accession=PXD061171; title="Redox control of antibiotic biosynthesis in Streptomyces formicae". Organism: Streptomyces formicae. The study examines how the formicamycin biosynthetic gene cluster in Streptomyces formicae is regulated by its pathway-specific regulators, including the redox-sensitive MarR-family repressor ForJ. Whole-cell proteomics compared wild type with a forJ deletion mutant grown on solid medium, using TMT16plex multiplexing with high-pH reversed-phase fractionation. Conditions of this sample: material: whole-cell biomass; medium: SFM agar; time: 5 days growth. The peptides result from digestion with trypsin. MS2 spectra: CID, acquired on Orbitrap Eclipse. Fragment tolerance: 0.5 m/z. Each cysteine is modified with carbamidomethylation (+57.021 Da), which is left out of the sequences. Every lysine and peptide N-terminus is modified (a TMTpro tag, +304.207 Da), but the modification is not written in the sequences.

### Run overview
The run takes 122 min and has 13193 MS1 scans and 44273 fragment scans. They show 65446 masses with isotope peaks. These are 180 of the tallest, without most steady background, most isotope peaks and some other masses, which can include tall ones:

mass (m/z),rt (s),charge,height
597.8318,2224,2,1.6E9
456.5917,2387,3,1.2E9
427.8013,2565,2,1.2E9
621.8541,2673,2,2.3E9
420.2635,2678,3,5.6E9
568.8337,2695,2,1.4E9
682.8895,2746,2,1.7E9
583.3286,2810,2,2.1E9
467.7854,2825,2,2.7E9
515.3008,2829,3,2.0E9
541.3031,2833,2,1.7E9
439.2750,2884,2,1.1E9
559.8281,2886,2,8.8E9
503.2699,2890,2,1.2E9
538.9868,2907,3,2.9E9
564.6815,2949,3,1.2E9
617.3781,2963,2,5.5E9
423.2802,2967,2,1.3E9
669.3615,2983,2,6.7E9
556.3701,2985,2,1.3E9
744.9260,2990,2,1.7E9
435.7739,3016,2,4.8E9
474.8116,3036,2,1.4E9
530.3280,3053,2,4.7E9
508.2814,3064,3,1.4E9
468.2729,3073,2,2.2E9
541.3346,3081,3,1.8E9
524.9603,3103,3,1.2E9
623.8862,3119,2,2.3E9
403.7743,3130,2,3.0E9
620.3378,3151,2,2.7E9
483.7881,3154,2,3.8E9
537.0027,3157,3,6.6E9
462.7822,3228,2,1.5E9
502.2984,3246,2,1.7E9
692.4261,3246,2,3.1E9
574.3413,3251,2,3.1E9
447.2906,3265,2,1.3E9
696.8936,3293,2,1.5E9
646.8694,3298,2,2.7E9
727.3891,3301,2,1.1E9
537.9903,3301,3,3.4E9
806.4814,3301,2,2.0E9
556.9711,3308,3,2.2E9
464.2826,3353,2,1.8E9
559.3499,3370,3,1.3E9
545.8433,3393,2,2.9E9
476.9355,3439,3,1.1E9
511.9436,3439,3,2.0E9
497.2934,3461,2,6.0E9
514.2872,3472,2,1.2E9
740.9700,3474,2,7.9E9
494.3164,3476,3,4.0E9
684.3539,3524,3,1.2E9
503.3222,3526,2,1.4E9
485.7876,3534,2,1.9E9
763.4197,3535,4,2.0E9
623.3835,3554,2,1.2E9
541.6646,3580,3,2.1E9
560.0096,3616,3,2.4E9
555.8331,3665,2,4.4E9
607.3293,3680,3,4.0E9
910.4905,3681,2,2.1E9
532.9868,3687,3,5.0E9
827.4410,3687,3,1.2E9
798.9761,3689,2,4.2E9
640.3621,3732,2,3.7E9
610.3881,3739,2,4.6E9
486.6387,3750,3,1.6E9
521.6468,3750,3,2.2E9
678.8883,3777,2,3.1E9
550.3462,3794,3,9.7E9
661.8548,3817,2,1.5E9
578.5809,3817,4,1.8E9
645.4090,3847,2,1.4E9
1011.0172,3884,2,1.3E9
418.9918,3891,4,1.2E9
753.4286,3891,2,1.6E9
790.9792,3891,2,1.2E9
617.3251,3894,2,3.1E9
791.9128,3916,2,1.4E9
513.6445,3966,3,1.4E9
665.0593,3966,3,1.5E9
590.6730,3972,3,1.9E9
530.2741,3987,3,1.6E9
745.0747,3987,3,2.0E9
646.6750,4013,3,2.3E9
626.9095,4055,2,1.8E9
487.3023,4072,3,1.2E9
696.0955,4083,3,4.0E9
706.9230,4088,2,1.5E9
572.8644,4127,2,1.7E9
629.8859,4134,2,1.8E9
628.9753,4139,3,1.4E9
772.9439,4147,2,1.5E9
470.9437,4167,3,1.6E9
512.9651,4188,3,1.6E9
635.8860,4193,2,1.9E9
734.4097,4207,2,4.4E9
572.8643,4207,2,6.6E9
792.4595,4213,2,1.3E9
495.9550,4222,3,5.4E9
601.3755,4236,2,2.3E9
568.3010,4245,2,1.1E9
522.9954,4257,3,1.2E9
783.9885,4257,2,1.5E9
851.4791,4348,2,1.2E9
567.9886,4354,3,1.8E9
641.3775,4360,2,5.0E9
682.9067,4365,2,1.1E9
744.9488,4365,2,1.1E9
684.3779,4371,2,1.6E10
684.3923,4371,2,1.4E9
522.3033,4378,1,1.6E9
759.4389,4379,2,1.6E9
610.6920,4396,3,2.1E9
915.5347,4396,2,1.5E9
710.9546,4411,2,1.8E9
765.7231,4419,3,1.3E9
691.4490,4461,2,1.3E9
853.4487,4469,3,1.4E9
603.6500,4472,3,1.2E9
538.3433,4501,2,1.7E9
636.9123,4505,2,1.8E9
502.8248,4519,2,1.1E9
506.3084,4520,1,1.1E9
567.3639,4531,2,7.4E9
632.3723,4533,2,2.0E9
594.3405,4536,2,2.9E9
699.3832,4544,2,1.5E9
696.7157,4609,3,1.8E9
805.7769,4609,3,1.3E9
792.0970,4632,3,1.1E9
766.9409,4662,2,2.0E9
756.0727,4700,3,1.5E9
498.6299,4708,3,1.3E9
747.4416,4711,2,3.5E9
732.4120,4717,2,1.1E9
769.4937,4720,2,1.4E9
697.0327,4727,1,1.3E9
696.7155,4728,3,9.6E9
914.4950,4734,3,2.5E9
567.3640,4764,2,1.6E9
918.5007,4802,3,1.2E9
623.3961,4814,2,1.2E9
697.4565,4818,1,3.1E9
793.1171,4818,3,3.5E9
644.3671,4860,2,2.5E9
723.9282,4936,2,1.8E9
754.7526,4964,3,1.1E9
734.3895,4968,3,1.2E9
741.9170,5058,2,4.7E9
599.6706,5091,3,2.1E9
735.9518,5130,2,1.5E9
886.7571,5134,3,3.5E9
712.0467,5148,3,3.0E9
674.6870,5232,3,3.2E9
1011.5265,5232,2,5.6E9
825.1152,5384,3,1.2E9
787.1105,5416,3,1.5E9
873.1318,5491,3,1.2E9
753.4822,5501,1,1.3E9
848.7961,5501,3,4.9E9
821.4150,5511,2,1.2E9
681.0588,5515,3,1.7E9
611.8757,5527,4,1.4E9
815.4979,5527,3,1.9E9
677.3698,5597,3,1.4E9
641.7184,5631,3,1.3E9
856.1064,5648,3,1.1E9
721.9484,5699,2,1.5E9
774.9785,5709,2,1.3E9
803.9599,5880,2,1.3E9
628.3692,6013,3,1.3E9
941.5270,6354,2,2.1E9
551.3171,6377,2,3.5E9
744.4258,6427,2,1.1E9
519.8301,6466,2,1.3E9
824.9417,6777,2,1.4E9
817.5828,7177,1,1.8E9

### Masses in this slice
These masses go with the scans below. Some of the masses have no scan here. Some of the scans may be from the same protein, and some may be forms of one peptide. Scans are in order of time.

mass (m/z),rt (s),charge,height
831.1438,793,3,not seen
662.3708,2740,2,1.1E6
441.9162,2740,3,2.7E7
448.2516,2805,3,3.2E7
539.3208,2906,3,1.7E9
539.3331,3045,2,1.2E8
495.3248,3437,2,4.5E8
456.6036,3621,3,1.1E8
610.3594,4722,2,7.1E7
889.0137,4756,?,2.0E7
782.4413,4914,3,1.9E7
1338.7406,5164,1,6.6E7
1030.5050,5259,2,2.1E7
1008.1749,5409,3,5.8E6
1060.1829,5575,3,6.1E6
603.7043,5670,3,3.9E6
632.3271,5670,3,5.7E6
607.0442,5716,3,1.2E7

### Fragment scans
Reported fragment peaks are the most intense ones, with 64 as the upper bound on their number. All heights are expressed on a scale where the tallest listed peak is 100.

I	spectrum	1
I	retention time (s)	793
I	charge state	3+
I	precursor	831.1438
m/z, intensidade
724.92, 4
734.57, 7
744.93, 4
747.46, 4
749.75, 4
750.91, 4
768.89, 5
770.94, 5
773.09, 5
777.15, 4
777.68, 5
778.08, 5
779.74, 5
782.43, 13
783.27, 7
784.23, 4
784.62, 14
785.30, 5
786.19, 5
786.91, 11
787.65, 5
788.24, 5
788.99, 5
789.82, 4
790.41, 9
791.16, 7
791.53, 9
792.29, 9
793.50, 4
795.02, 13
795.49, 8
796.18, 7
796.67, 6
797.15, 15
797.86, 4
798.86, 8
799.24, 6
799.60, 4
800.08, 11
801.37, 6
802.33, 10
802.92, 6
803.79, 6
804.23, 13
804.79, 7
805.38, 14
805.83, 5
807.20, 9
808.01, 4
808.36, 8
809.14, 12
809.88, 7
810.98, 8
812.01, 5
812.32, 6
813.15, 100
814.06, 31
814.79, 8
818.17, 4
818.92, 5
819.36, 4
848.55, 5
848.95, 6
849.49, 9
Explained peaks: none
Best match: no peptide assigned

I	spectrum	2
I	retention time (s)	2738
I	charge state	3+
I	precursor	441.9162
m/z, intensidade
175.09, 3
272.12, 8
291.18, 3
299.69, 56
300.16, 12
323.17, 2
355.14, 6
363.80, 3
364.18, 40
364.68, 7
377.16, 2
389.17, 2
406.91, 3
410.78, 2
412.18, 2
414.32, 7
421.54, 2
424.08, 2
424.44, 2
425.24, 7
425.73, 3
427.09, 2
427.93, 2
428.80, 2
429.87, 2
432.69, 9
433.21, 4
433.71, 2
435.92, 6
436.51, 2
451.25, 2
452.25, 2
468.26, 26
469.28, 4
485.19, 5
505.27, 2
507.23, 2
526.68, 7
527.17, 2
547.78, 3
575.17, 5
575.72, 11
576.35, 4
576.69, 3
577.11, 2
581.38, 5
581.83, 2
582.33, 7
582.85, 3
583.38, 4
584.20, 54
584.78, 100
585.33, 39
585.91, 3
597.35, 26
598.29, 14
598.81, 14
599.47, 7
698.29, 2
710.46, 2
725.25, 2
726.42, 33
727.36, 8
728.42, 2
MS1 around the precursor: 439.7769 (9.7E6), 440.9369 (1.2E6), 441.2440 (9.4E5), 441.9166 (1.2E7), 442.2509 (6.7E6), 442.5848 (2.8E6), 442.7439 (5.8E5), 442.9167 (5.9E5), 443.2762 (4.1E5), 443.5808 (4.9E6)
Explained peaks: y1 +R = 175.09; y2 +P = 272.12; y4 +GR = 485.19; y5(2+) +L = 299.69; y6(2+) +E = 364.18; y7(2+) +E = 428.80; b1 +Y = 468.26; b2 +E = 597.35; b3 +E = 726.42; b7(2+) = 575.72; b1 M+1 = 469.28
Best match: YEELGRPR
Posterior probability: 0.99

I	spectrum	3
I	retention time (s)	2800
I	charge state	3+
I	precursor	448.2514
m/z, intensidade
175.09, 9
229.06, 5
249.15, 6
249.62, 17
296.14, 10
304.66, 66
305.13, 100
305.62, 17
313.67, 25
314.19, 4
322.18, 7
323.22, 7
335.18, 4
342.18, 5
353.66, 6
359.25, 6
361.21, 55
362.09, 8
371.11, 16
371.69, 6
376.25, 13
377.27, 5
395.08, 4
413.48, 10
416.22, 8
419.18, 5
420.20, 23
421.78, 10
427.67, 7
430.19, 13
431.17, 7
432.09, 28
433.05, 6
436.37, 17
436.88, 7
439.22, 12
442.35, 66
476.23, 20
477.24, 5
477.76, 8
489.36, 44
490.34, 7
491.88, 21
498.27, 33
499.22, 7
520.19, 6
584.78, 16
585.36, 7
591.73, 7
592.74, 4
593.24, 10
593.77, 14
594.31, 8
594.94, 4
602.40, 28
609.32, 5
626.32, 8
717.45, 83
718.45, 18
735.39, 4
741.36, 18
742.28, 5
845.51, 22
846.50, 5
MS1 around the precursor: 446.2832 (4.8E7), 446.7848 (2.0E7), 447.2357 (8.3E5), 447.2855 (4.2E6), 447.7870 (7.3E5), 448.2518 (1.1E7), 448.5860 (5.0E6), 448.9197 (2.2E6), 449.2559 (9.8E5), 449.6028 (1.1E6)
Explained peaks: y1 +R = 175.09; y3 +GE = 361.21; y4 +H = 498.27; y4(2+) = 249.62; y5 +Q = 626.32; y5(2+) = 313.67; y6 +D = 741.36; y6(2+) = 371.11; y7(2+) +L = 427.67; b1 +A = 376.25; b2 +L = 489.36; b3 +L = 602.40; b4 +D = 717.45; b4(2+) = 359.25; b5 +Q = 845.51; b6(2+) +H = 491.88; b8(2+) +GE = 584.78; y5-17 = 609.32; y5-18(2+) = 304.66; prec-18(3+) = 442.35; y3 M+1 = 362.09; b1 M+1 = 377.27; b2 M+1 = 490.34; y4 M+1 = 499.22; b4 M+1 = 718.45; y6 M+1 = 742.28; b5 M+1 = 846.50
Best match: ALLDQHGER
Posterior probability: 0.99

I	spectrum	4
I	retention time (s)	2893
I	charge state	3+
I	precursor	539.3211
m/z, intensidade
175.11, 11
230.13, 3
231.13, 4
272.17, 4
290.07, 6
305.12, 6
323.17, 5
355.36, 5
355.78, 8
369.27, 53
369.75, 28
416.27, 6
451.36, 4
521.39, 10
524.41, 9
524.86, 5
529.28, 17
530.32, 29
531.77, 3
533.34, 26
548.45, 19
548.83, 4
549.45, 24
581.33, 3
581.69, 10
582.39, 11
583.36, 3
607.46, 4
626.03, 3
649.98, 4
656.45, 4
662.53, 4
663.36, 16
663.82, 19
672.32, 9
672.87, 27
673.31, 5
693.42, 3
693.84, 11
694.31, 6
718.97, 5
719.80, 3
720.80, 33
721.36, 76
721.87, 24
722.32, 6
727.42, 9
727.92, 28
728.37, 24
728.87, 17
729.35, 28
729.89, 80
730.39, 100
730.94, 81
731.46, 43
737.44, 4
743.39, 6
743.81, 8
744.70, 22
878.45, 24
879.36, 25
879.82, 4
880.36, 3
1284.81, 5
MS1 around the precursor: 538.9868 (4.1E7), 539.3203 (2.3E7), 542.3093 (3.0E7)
Explained peaks: none
Best match: no confident match

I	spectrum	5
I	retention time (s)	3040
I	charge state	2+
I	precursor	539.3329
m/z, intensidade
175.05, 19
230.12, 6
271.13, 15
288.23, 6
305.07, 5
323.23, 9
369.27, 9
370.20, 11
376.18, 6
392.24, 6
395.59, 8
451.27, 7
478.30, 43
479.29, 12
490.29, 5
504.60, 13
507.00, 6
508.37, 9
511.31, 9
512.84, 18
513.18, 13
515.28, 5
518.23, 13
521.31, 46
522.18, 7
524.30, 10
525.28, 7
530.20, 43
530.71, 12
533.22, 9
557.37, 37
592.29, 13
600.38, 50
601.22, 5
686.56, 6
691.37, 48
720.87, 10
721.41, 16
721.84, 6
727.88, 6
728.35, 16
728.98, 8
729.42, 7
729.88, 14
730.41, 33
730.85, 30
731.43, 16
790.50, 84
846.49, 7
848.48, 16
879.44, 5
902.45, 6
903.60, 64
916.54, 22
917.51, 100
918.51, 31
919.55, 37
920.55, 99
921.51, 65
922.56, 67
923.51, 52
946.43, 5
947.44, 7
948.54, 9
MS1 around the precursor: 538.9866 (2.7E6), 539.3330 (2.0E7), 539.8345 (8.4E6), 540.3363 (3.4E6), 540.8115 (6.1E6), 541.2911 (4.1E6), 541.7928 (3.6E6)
Explained peaks: y1 +R = 175.05; y2 +I = 288.23; y5 +AVV = 557.37; y6 +E = 686.56; b1 +S = 392.24; b2 +E = 521.31; b3 +A = 592.29; b4 +V = 691.37; b5 +V = 790.50; b6 +I = 903.60; y2-17 = 271.13; y3-18 = 369.27; y3-17 = 370.20; prec-18(2+) = 530.20; b2 M+1 = 522.18
Best match: SEAVVIR
Posterior probability: 0.99

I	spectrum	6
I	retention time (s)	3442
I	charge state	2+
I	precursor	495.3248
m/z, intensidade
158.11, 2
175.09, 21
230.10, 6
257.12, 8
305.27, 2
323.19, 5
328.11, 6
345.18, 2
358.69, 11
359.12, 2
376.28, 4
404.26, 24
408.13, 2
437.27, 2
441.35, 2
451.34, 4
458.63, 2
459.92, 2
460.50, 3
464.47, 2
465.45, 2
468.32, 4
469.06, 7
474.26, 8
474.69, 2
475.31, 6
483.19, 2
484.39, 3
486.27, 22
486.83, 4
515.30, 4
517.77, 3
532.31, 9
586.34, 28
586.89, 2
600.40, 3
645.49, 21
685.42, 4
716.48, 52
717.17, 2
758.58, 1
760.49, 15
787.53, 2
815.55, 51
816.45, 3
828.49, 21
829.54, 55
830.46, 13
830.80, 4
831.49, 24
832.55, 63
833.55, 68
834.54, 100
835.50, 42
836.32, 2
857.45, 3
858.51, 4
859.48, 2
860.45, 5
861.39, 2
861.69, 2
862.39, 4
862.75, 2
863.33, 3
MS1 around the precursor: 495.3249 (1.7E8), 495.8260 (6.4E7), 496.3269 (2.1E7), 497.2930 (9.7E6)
Explained peaks: y1 +R = 175.09; y3 +AV = 345.18; y5 +GI = 515.30; y6 +A = 586.34; b1 +V = 404.26; b2 +A = 475.31; b3 +G = 532.31; b4 +I = 645.49; b5 +A = 716.48; b6 +V = 815.55; y2-17 = 257.12; y3-17 = 328.11; y4-17 = 441.35; a1 = 376.28; a6 = 787.53; prec-18(2+) = 486.27; b6 M+1 = 816.45
Best match: VAGIAVR
Posterior probability: 0.98

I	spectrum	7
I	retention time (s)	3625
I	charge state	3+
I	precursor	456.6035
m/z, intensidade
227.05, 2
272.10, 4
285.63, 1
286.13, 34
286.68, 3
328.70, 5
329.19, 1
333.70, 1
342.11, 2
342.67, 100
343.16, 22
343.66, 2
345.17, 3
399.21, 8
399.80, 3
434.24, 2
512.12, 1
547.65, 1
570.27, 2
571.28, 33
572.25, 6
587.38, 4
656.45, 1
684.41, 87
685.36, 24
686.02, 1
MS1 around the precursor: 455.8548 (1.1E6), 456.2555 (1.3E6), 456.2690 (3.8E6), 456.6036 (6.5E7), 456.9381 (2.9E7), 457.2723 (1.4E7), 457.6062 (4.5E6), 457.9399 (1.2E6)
Explained peaks: y3 +AVR = 345.17; y5 +EL = 587.38; y7(2+) +LP = 399.21; b1 +E = 434.24; b2 +H = 571.28; b2(2+) = 286.13; y6(2+) or b3(2+) = 342.67; y6 or b3 = 684.41; b2 M+1 = 572.25
Best match: EHLPELAVR
Posterior probability: 0.99

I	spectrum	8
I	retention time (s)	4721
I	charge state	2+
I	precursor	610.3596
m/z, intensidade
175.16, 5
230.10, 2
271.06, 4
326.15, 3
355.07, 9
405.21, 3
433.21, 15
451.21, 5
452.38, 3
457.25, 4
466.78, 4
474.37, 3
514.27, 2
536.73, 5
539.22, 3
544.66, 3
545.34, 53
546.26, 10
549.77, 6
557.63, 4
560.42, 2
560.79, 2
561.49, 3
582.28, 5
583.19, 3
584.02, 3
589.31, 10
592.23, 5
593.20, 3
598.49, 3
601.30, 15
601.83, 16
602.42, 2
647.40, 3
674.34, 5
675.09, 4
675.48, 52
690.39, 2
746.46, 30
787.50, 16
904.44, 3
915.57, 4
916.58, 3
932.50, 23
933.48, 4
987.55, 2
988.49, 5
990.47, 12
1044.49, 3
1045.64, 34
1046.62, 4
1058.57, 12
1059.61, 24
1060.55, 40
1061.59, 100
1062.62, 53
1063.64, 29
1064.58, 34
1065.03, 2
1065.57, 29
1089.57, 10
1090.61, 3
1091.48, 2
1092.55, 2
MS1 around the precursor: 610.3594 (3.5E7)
Explained peaks: y1 +R = 175.16; y3 +WL = 474.37; y4 +A = 545.34; y5 +E = 674.34; y6 +L = 787.50; b1 +Q = 433.21; b3 +LE = 675.48; b4 +A = 746.46; b5 +W = 932.50; b6 +L = 1045.64; y3-17 = 457.25; b5-17 = 915.57; a1 = 405.21; a3 = 647.40; prec-18(2+) = 601.30; y4 M+1 = 546.26; b5 M+1 = 933.48; b6 M+1 = 1046.62
Best match: QLEAWLR
Posterior probability: 0.99

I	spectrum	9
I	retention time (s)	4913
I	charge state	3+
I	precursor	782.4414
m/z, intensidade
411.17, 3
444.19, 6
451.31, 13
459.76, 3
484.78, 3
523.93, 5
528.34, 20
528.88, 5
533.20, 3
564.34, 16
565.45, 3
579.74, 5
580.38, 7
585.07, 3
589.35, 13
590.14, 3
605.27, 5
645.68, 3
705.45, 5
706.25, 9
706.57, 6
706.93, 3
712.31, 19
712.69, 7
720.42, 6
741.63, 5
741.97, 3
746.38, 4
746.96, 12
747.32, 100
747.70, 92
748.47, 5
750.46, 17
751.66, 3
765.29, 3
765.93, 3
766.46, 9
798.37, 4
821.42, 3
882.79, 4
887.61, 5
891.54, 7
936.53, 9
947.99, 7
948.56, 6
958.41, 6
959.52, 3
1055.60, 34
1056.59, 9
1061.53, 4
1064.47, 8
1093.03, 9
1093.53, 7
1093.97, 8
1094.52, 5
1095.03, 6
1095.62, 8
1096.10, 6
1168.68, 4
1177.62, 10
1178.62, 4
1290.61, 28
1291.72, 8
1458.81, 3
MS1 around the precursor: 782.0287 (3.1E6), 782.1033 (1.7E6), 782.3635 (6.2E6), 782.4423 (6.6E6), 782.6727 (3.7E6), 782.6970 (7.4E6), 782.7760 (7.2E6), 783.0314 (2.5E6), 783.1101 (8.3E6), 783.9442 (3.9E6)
Explained peaks: y1 +K = 451.31; y2 +L = 564.34; y3 +W = 750.46; y4 +H = 887.61; y6 +PA = 1055.60; y6(2+) = 528.34; y7 +I = 1168.68; y7(2+) = 585.07; y9(2+) +QI = 705.45; b3 +SNV = 605.27; b4 +D = 720.42; b5 +T = 821.42; b6 +D = 936.53; b7 +Q = 1064.47; b8 +I = 1177.62; b8(2+) = 589.35; b9 +I = 1290.61; b11 +PA = 1458.81; b12(2+) +H = 798.37; b13(2+) +W = 891.54; b14(2+) +L = 947.99; y2 M+1 = 565.45; y3 M+1 = 751.66; y6 M+1 = 1056.59; b8 M+1 = 1178.62; b9 M+1 = 1291.72
Best match: SNVDTDQIIPAHWLK
Posterior probability: 0.99

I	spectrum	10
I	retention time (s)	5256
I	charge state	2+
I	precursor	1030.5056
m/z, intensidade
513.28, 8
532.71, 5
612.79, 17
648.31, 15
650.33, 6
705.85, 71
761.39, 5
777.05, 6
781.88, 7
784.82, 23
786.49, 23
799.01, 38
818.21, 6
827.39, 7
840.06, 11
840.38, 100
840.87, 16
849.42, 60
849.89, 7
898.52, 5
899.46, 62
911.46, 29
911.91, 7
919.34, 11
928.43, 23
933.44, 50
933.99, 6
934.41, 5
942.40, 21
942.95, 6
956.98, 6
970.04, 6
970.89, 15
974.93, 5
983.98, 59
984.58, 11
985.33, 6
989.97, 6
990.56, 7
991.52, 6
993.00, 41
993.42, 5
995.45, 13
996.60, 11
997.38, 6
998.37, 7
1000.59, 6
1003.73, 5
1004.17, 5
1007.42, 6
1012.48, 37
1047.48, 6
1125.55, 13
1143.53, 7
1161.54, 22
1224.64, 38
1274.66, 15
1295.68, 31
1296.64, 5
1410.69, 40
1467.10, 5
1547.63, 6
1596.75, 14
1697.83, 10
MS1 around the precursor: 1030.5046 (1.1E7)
Explained peaks: y5 = 650.33; y10 = 1161.54; y11 +L = 1274.66; y14 +GTD = 1547.63; b2 +AH = 513.28; b5 +GTD = 786.49; b6 +L = 899.46; b8 +PE = 1125.55; b9 +V = 1224.64; b9(2+) = 612.79; b10 +A = 1295.68; b10(2+) = 648.31; b11 +D = 1410.69; b11(2+) = 705.85; b12 +W = 1596.75; b12(2+) = 799.01; b13 +T = 1697.83; b13(2+) = 849.42; b14(2+) +W = 942.40; b15(2+) +T = 993.00; y10-18 = 1143.53; b10 M+1 = 1296.64
Best match: AHGTDLPEVADWTWTG
Posterior probability: 0.99

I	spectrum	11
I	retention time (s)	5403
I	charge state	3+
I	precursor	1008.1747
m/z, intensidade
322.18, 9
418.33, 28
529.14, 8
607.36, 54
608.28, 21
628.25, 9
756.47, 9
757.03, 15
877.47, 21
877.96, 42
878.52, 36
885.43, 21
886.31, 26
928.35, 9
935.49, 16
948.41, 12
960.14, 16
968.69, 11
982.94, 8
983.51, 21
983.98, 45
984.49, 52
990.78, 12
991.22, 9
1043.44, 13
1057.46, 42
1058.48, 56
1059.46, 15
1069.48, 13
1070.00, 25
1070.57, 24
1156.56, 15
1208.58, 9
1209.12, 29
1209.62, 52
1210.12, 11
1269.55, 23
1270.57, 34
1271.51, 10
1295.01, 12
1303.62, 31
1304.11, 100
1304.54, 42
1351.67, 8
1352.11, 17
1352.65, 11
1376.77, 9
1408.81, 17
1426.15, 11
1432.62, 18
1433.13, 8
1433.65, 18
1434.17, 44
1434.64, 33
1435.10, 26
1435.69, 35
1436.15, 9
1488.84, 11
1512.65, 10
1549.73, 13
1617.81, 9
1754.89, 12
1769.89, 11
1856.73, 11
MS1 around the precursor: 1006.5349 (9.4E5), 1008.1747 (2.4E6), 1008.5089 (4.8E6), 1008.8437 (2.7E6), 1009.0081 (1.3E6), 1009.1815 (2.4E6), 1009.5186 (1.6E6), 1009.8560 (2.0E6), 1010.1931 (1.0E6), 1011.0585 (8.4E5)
Explained peaks: y2 +FR = 322.18; y5 +GVE = 607.36; y7 +YD = 885.43; y9 +GD = 1057.46; y11 +PD = 1269.55; b1 +L = 418.33; b13(2+) = 877.96; b15(2+) +PD = 983.98; b17(2+) +GD = 1070.00; b19(2+) +YD = 1208.58; b22(2+) +GVE = 1351.67; y13(2+) or b11(2+) = 756.47; y5 M+1 = 608.28
Best match: LPPLRPFEGAELEPDGDYDGVEFR
Posterior probability: 0.90

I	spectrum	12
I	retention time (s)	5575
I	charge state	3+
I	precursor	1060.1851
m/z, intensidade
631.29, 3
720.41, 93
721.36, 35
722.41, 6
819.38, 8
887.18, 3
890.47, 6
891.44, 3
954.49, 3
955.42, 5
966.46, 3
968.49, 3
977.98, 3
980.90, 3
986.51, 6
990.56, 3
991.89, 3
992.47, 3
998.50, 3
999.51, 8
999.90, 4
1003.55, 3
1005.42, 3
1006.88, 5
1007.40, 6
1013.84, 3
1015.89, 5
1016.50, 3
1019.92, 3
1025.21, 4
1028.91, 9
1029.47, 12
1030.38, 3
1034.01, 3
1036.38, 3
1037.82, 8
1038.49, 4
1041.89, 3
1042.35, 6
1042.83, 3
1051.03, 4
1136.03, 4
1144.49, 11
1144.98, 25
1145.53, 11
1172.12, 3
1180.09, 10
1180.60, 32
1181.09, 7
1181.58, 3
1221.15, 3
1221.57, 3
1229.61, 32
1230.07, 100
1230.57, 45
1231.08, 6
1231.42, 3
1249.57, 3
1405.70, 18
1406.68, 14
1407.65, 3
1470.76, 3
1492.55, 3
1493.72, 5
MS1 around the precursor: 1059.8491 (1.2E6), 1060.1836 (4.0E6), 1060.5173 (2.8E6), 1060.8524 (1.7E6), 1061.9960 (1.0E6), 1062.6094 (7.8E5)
Explained peaks: y6 = 720.41; y7 +V = 819.38; y8 +A = 890.47; y9 +I = 1003.55; y17(2+) = 887.18; y20(2+) +EGV = 1029.47; b6 = 1005.42; b8 +DE = 1249.57; b10 +GV = 1405.70; b19(2+) = 1144.98; b20(2+) +A = 1180.09; b21(2+) +V = 1230.07; y6 M+1 = 721.36; b10 M+1 = 1406.68
Best match: AAWEENDEGVSPLDAASQIAVPEFDGR via the M+1 peak
Posterior probability: 0.75
Runners-up: AAWEEN(deam)DEGVSPLDAASQIAVPEFDGR (prob. 0.10); another sequence or form (prob. 0.15)
A deamidated peptide is hard to tell from a heavier isotope of the unmodified one.

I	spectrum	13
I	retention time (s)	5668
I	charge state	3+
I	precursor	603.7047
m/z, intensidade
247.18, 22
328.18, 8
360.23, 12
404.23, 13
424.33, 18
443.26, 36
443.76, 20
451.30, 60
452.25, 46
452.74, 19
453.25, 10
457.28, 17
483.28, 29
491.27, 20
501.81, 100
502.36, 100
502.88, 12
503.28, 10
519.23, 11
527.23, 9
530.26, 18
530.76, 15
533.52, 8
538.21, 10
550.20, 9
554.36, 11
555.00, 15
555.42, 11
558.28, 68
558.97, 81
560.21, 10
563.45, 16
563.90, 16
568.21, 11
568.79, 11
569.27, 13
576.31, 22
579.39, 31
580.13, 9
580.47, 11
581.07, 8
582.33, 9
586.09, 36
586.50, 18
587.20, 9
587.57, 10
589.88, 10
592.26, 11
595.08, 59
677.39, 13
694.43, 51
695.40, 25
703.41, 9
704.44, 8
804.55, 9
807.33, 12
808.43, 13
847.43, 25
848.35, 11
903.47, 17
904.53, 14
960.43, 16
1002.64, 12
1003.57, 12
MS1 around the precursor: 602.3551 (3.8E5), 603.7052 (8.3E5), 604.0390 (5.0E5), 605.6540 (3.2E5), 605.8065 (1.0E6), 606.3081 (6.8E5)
Explained peaks: y1 +K = 451.30; y2 +Q = 579.39; y3 +D = 694.43; y4 +L = 807.33; b4 = 703.41; b5 +T = 804.55; b6 +V = 903.47; b7 +V = 1002.64; b7(2+) = 501.81; b8(2+) +L = 558.28; y3-17 = 677.39; b6-18(2+) = 443.26
Best match: N(deam)GLLTVVLDQK
Posterior probability: 0.90

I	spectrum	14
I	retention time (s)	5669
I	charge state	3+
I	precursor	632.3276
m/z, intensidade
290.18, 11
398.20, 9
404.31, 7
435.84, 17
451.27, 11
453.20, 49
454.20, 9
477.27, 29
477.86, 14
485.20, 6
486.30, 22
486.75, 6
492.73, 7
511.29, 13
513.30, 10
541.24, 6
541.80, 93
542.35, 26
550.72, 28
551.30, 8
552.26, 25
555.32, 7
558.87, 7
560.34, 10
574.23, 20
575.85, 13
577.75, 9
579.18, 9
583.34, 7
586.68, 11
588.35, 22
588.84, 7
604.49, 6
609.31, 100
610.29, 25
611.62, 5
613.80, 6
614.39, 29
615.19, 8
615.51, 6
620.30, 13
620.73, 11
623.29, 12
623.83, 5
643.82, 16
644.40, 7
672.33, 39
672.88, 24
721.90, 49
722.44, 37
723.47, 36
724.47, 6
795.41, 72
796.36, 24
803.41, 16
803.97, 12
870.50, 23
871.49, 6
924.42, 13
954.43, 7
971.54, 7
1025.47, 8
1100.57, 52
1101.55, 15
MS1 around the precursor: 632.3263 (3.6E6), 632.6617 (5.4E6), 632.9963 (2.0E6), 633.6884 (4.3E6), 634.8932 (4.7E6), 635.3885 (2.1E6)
Explained peaks: y2 +DR = 290.18; y3 +Y = 453.20; y4 +V = 552.26; y5 +G = 609.31; y6 +W = 795.41; y6(2+) = 398.20; y7 +E = 924.42; y8 +T = 1025.47; y8(2+) = 513.30; y9(2+) +F = 586.68; b1 +V = 404.31; b3 +VG = 560.34; b5 +YF = 870.50; b6 +T = 971.54; b6(2+) = 486.30; b7 +E = 1100.57; b7(2+) = 550.72; b8(2+) +W = 643.82; b9(2+) +G = 672.33; b10(2+) +V = 721.90; b11(2+) +Y = 803.41; y9-18(2+) = 577.75; b3-18 = 542.35; b6-18(2+) = 477.27; b7-18(2+) = 541.80; y3 M+1 = 454.20; y5 M+1 = 610.29; y6 M+1 = 796.36; b5 M+1 = 871.49; b7 M+1 = 1101.55
Best match: VVGYFTEWGVYDR
Posterior probability: 0.99

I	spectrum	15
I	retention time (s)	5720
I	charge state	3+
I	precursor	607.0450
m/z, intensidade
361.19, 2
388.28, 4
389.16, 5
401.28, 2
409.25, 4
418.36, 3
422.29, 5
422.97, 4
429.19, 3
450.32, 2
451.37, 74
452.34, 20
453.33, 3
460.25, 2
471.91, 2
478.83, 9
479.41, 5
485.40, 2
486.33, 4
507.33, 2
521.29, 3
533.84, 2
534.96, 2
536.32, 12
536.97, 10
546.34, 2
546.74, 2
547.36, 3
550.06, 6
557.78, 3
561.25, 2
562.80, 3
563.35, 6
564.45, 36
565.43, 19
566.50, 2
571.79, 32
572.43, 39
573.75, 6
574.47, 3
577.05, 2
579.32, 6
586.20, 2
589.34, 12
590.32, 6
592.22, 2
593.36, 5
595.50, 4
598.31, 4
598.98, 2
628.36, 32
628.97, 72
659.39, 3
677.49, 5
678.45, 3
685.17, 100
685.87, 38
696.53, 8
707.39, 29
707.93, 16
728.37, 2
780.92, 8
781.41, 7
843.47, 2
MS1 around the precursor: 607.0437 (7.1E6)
Explained peaks: y1 +K = 451.37; y2 +L = 564.45; y3 +L = 677.49; y8(2+) = 589.34; b1 +L = 418.36; b5 = 843.47; b6(2+) +L = 478.83; b7(2+) +D = 536.32; b8(2+) +A = 571.79; b9(2+) +L = 628.36; b10(2+) +L = 685.17; b4-18 = 696.53; y1 M+1 = 452.34; y3 M+1 = 678.45
Best match: LPQAELDALLK
Posterior probability: 0.98

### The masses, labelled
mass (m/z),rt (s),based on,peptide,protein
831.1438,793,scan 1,unknown,-
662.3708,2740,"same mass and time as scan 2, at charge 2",YEELGRPR,CobN component of cobalt chelatase involved in B12 biosynthesis (A0A291QHA5)
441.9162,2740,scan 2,YEELGRPR,CobN component of cobalt chelatase involved in B12 biosynthesis (A0A291QHA5)
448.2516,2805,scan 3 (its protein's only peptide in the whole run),ALLDQHGER,L-O-lysylphosphatidylglycerol synthase (A0A291Q6K3) (rests on one peptide)
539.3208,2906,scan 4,unknown,-
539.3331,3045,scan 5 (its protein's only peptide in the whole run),SEAVVIR,hisG (rests on one peptide)
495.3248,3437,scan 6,VAGIAVR,CobN component of cobalt chelatase involved in B12 biosynthesis (A0A291QHA5)
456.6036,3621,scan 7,EHLPELAVR,Probable phosphoketolase (A0A291QLH4)
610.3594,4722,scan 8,QLEAWLR,Probable phosphoketolase (A0A291QLH4)
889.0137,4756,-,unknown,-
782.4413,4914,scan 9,SNVDTDQIIPAHWLK,leuD
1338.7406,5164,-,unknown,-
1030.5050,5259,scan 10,AHGTDLPEVADWTWTG,Probable phosphoketolase (A0A291QLH4)
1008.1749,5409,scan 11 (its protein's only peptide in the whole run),LPPLRPFEGAELEPDGDYDGVEFR,Pentapeptide repeat family protein (A0A291QB60) (rests on one peptide)
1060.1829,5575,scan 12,AAWEENDEGVSPLDAASQIAVPEFDGR via the M+1 peak (uncertain),CobN component of cobalt chelatase involved in B12 biosynthesis (A0A291QHA5)
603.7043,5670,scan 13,N(deam)GLLTVVLDQK,leuD
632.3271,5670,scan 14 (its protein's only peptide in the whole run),VVGYFTEWGVYDR,chitinase (A0A291Q350) (rests on one peptide)
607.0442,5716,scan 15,LPQAELDALLK,Probable phosphoketolase (A0A291QLH4)

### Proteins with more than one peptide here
- Scans 2, 6 and 12: 3 peptides of CobN component of cobalt chelatase involved in B12 biosynthesis (KY5_6081c, A0A291QHA5). These scans cover residues 321-347, 376-382 and 960-967 of its 1266 residues.
- Scans 7, 8, 10 and 15: 4 peptides of Probable phosphoketolase (KY5_7543c, A0A291QLH4). These scans cover residues 212-222, 318-324, 639-647 and 769-784 of its 784 residues.
- Scans 9 and 13: 2 peptides of 3-isopropylmalate dehydratase small subunit (leuD, A0A291QGB7). These scans cover residues 17-31 and 108-118 of its 197 residues.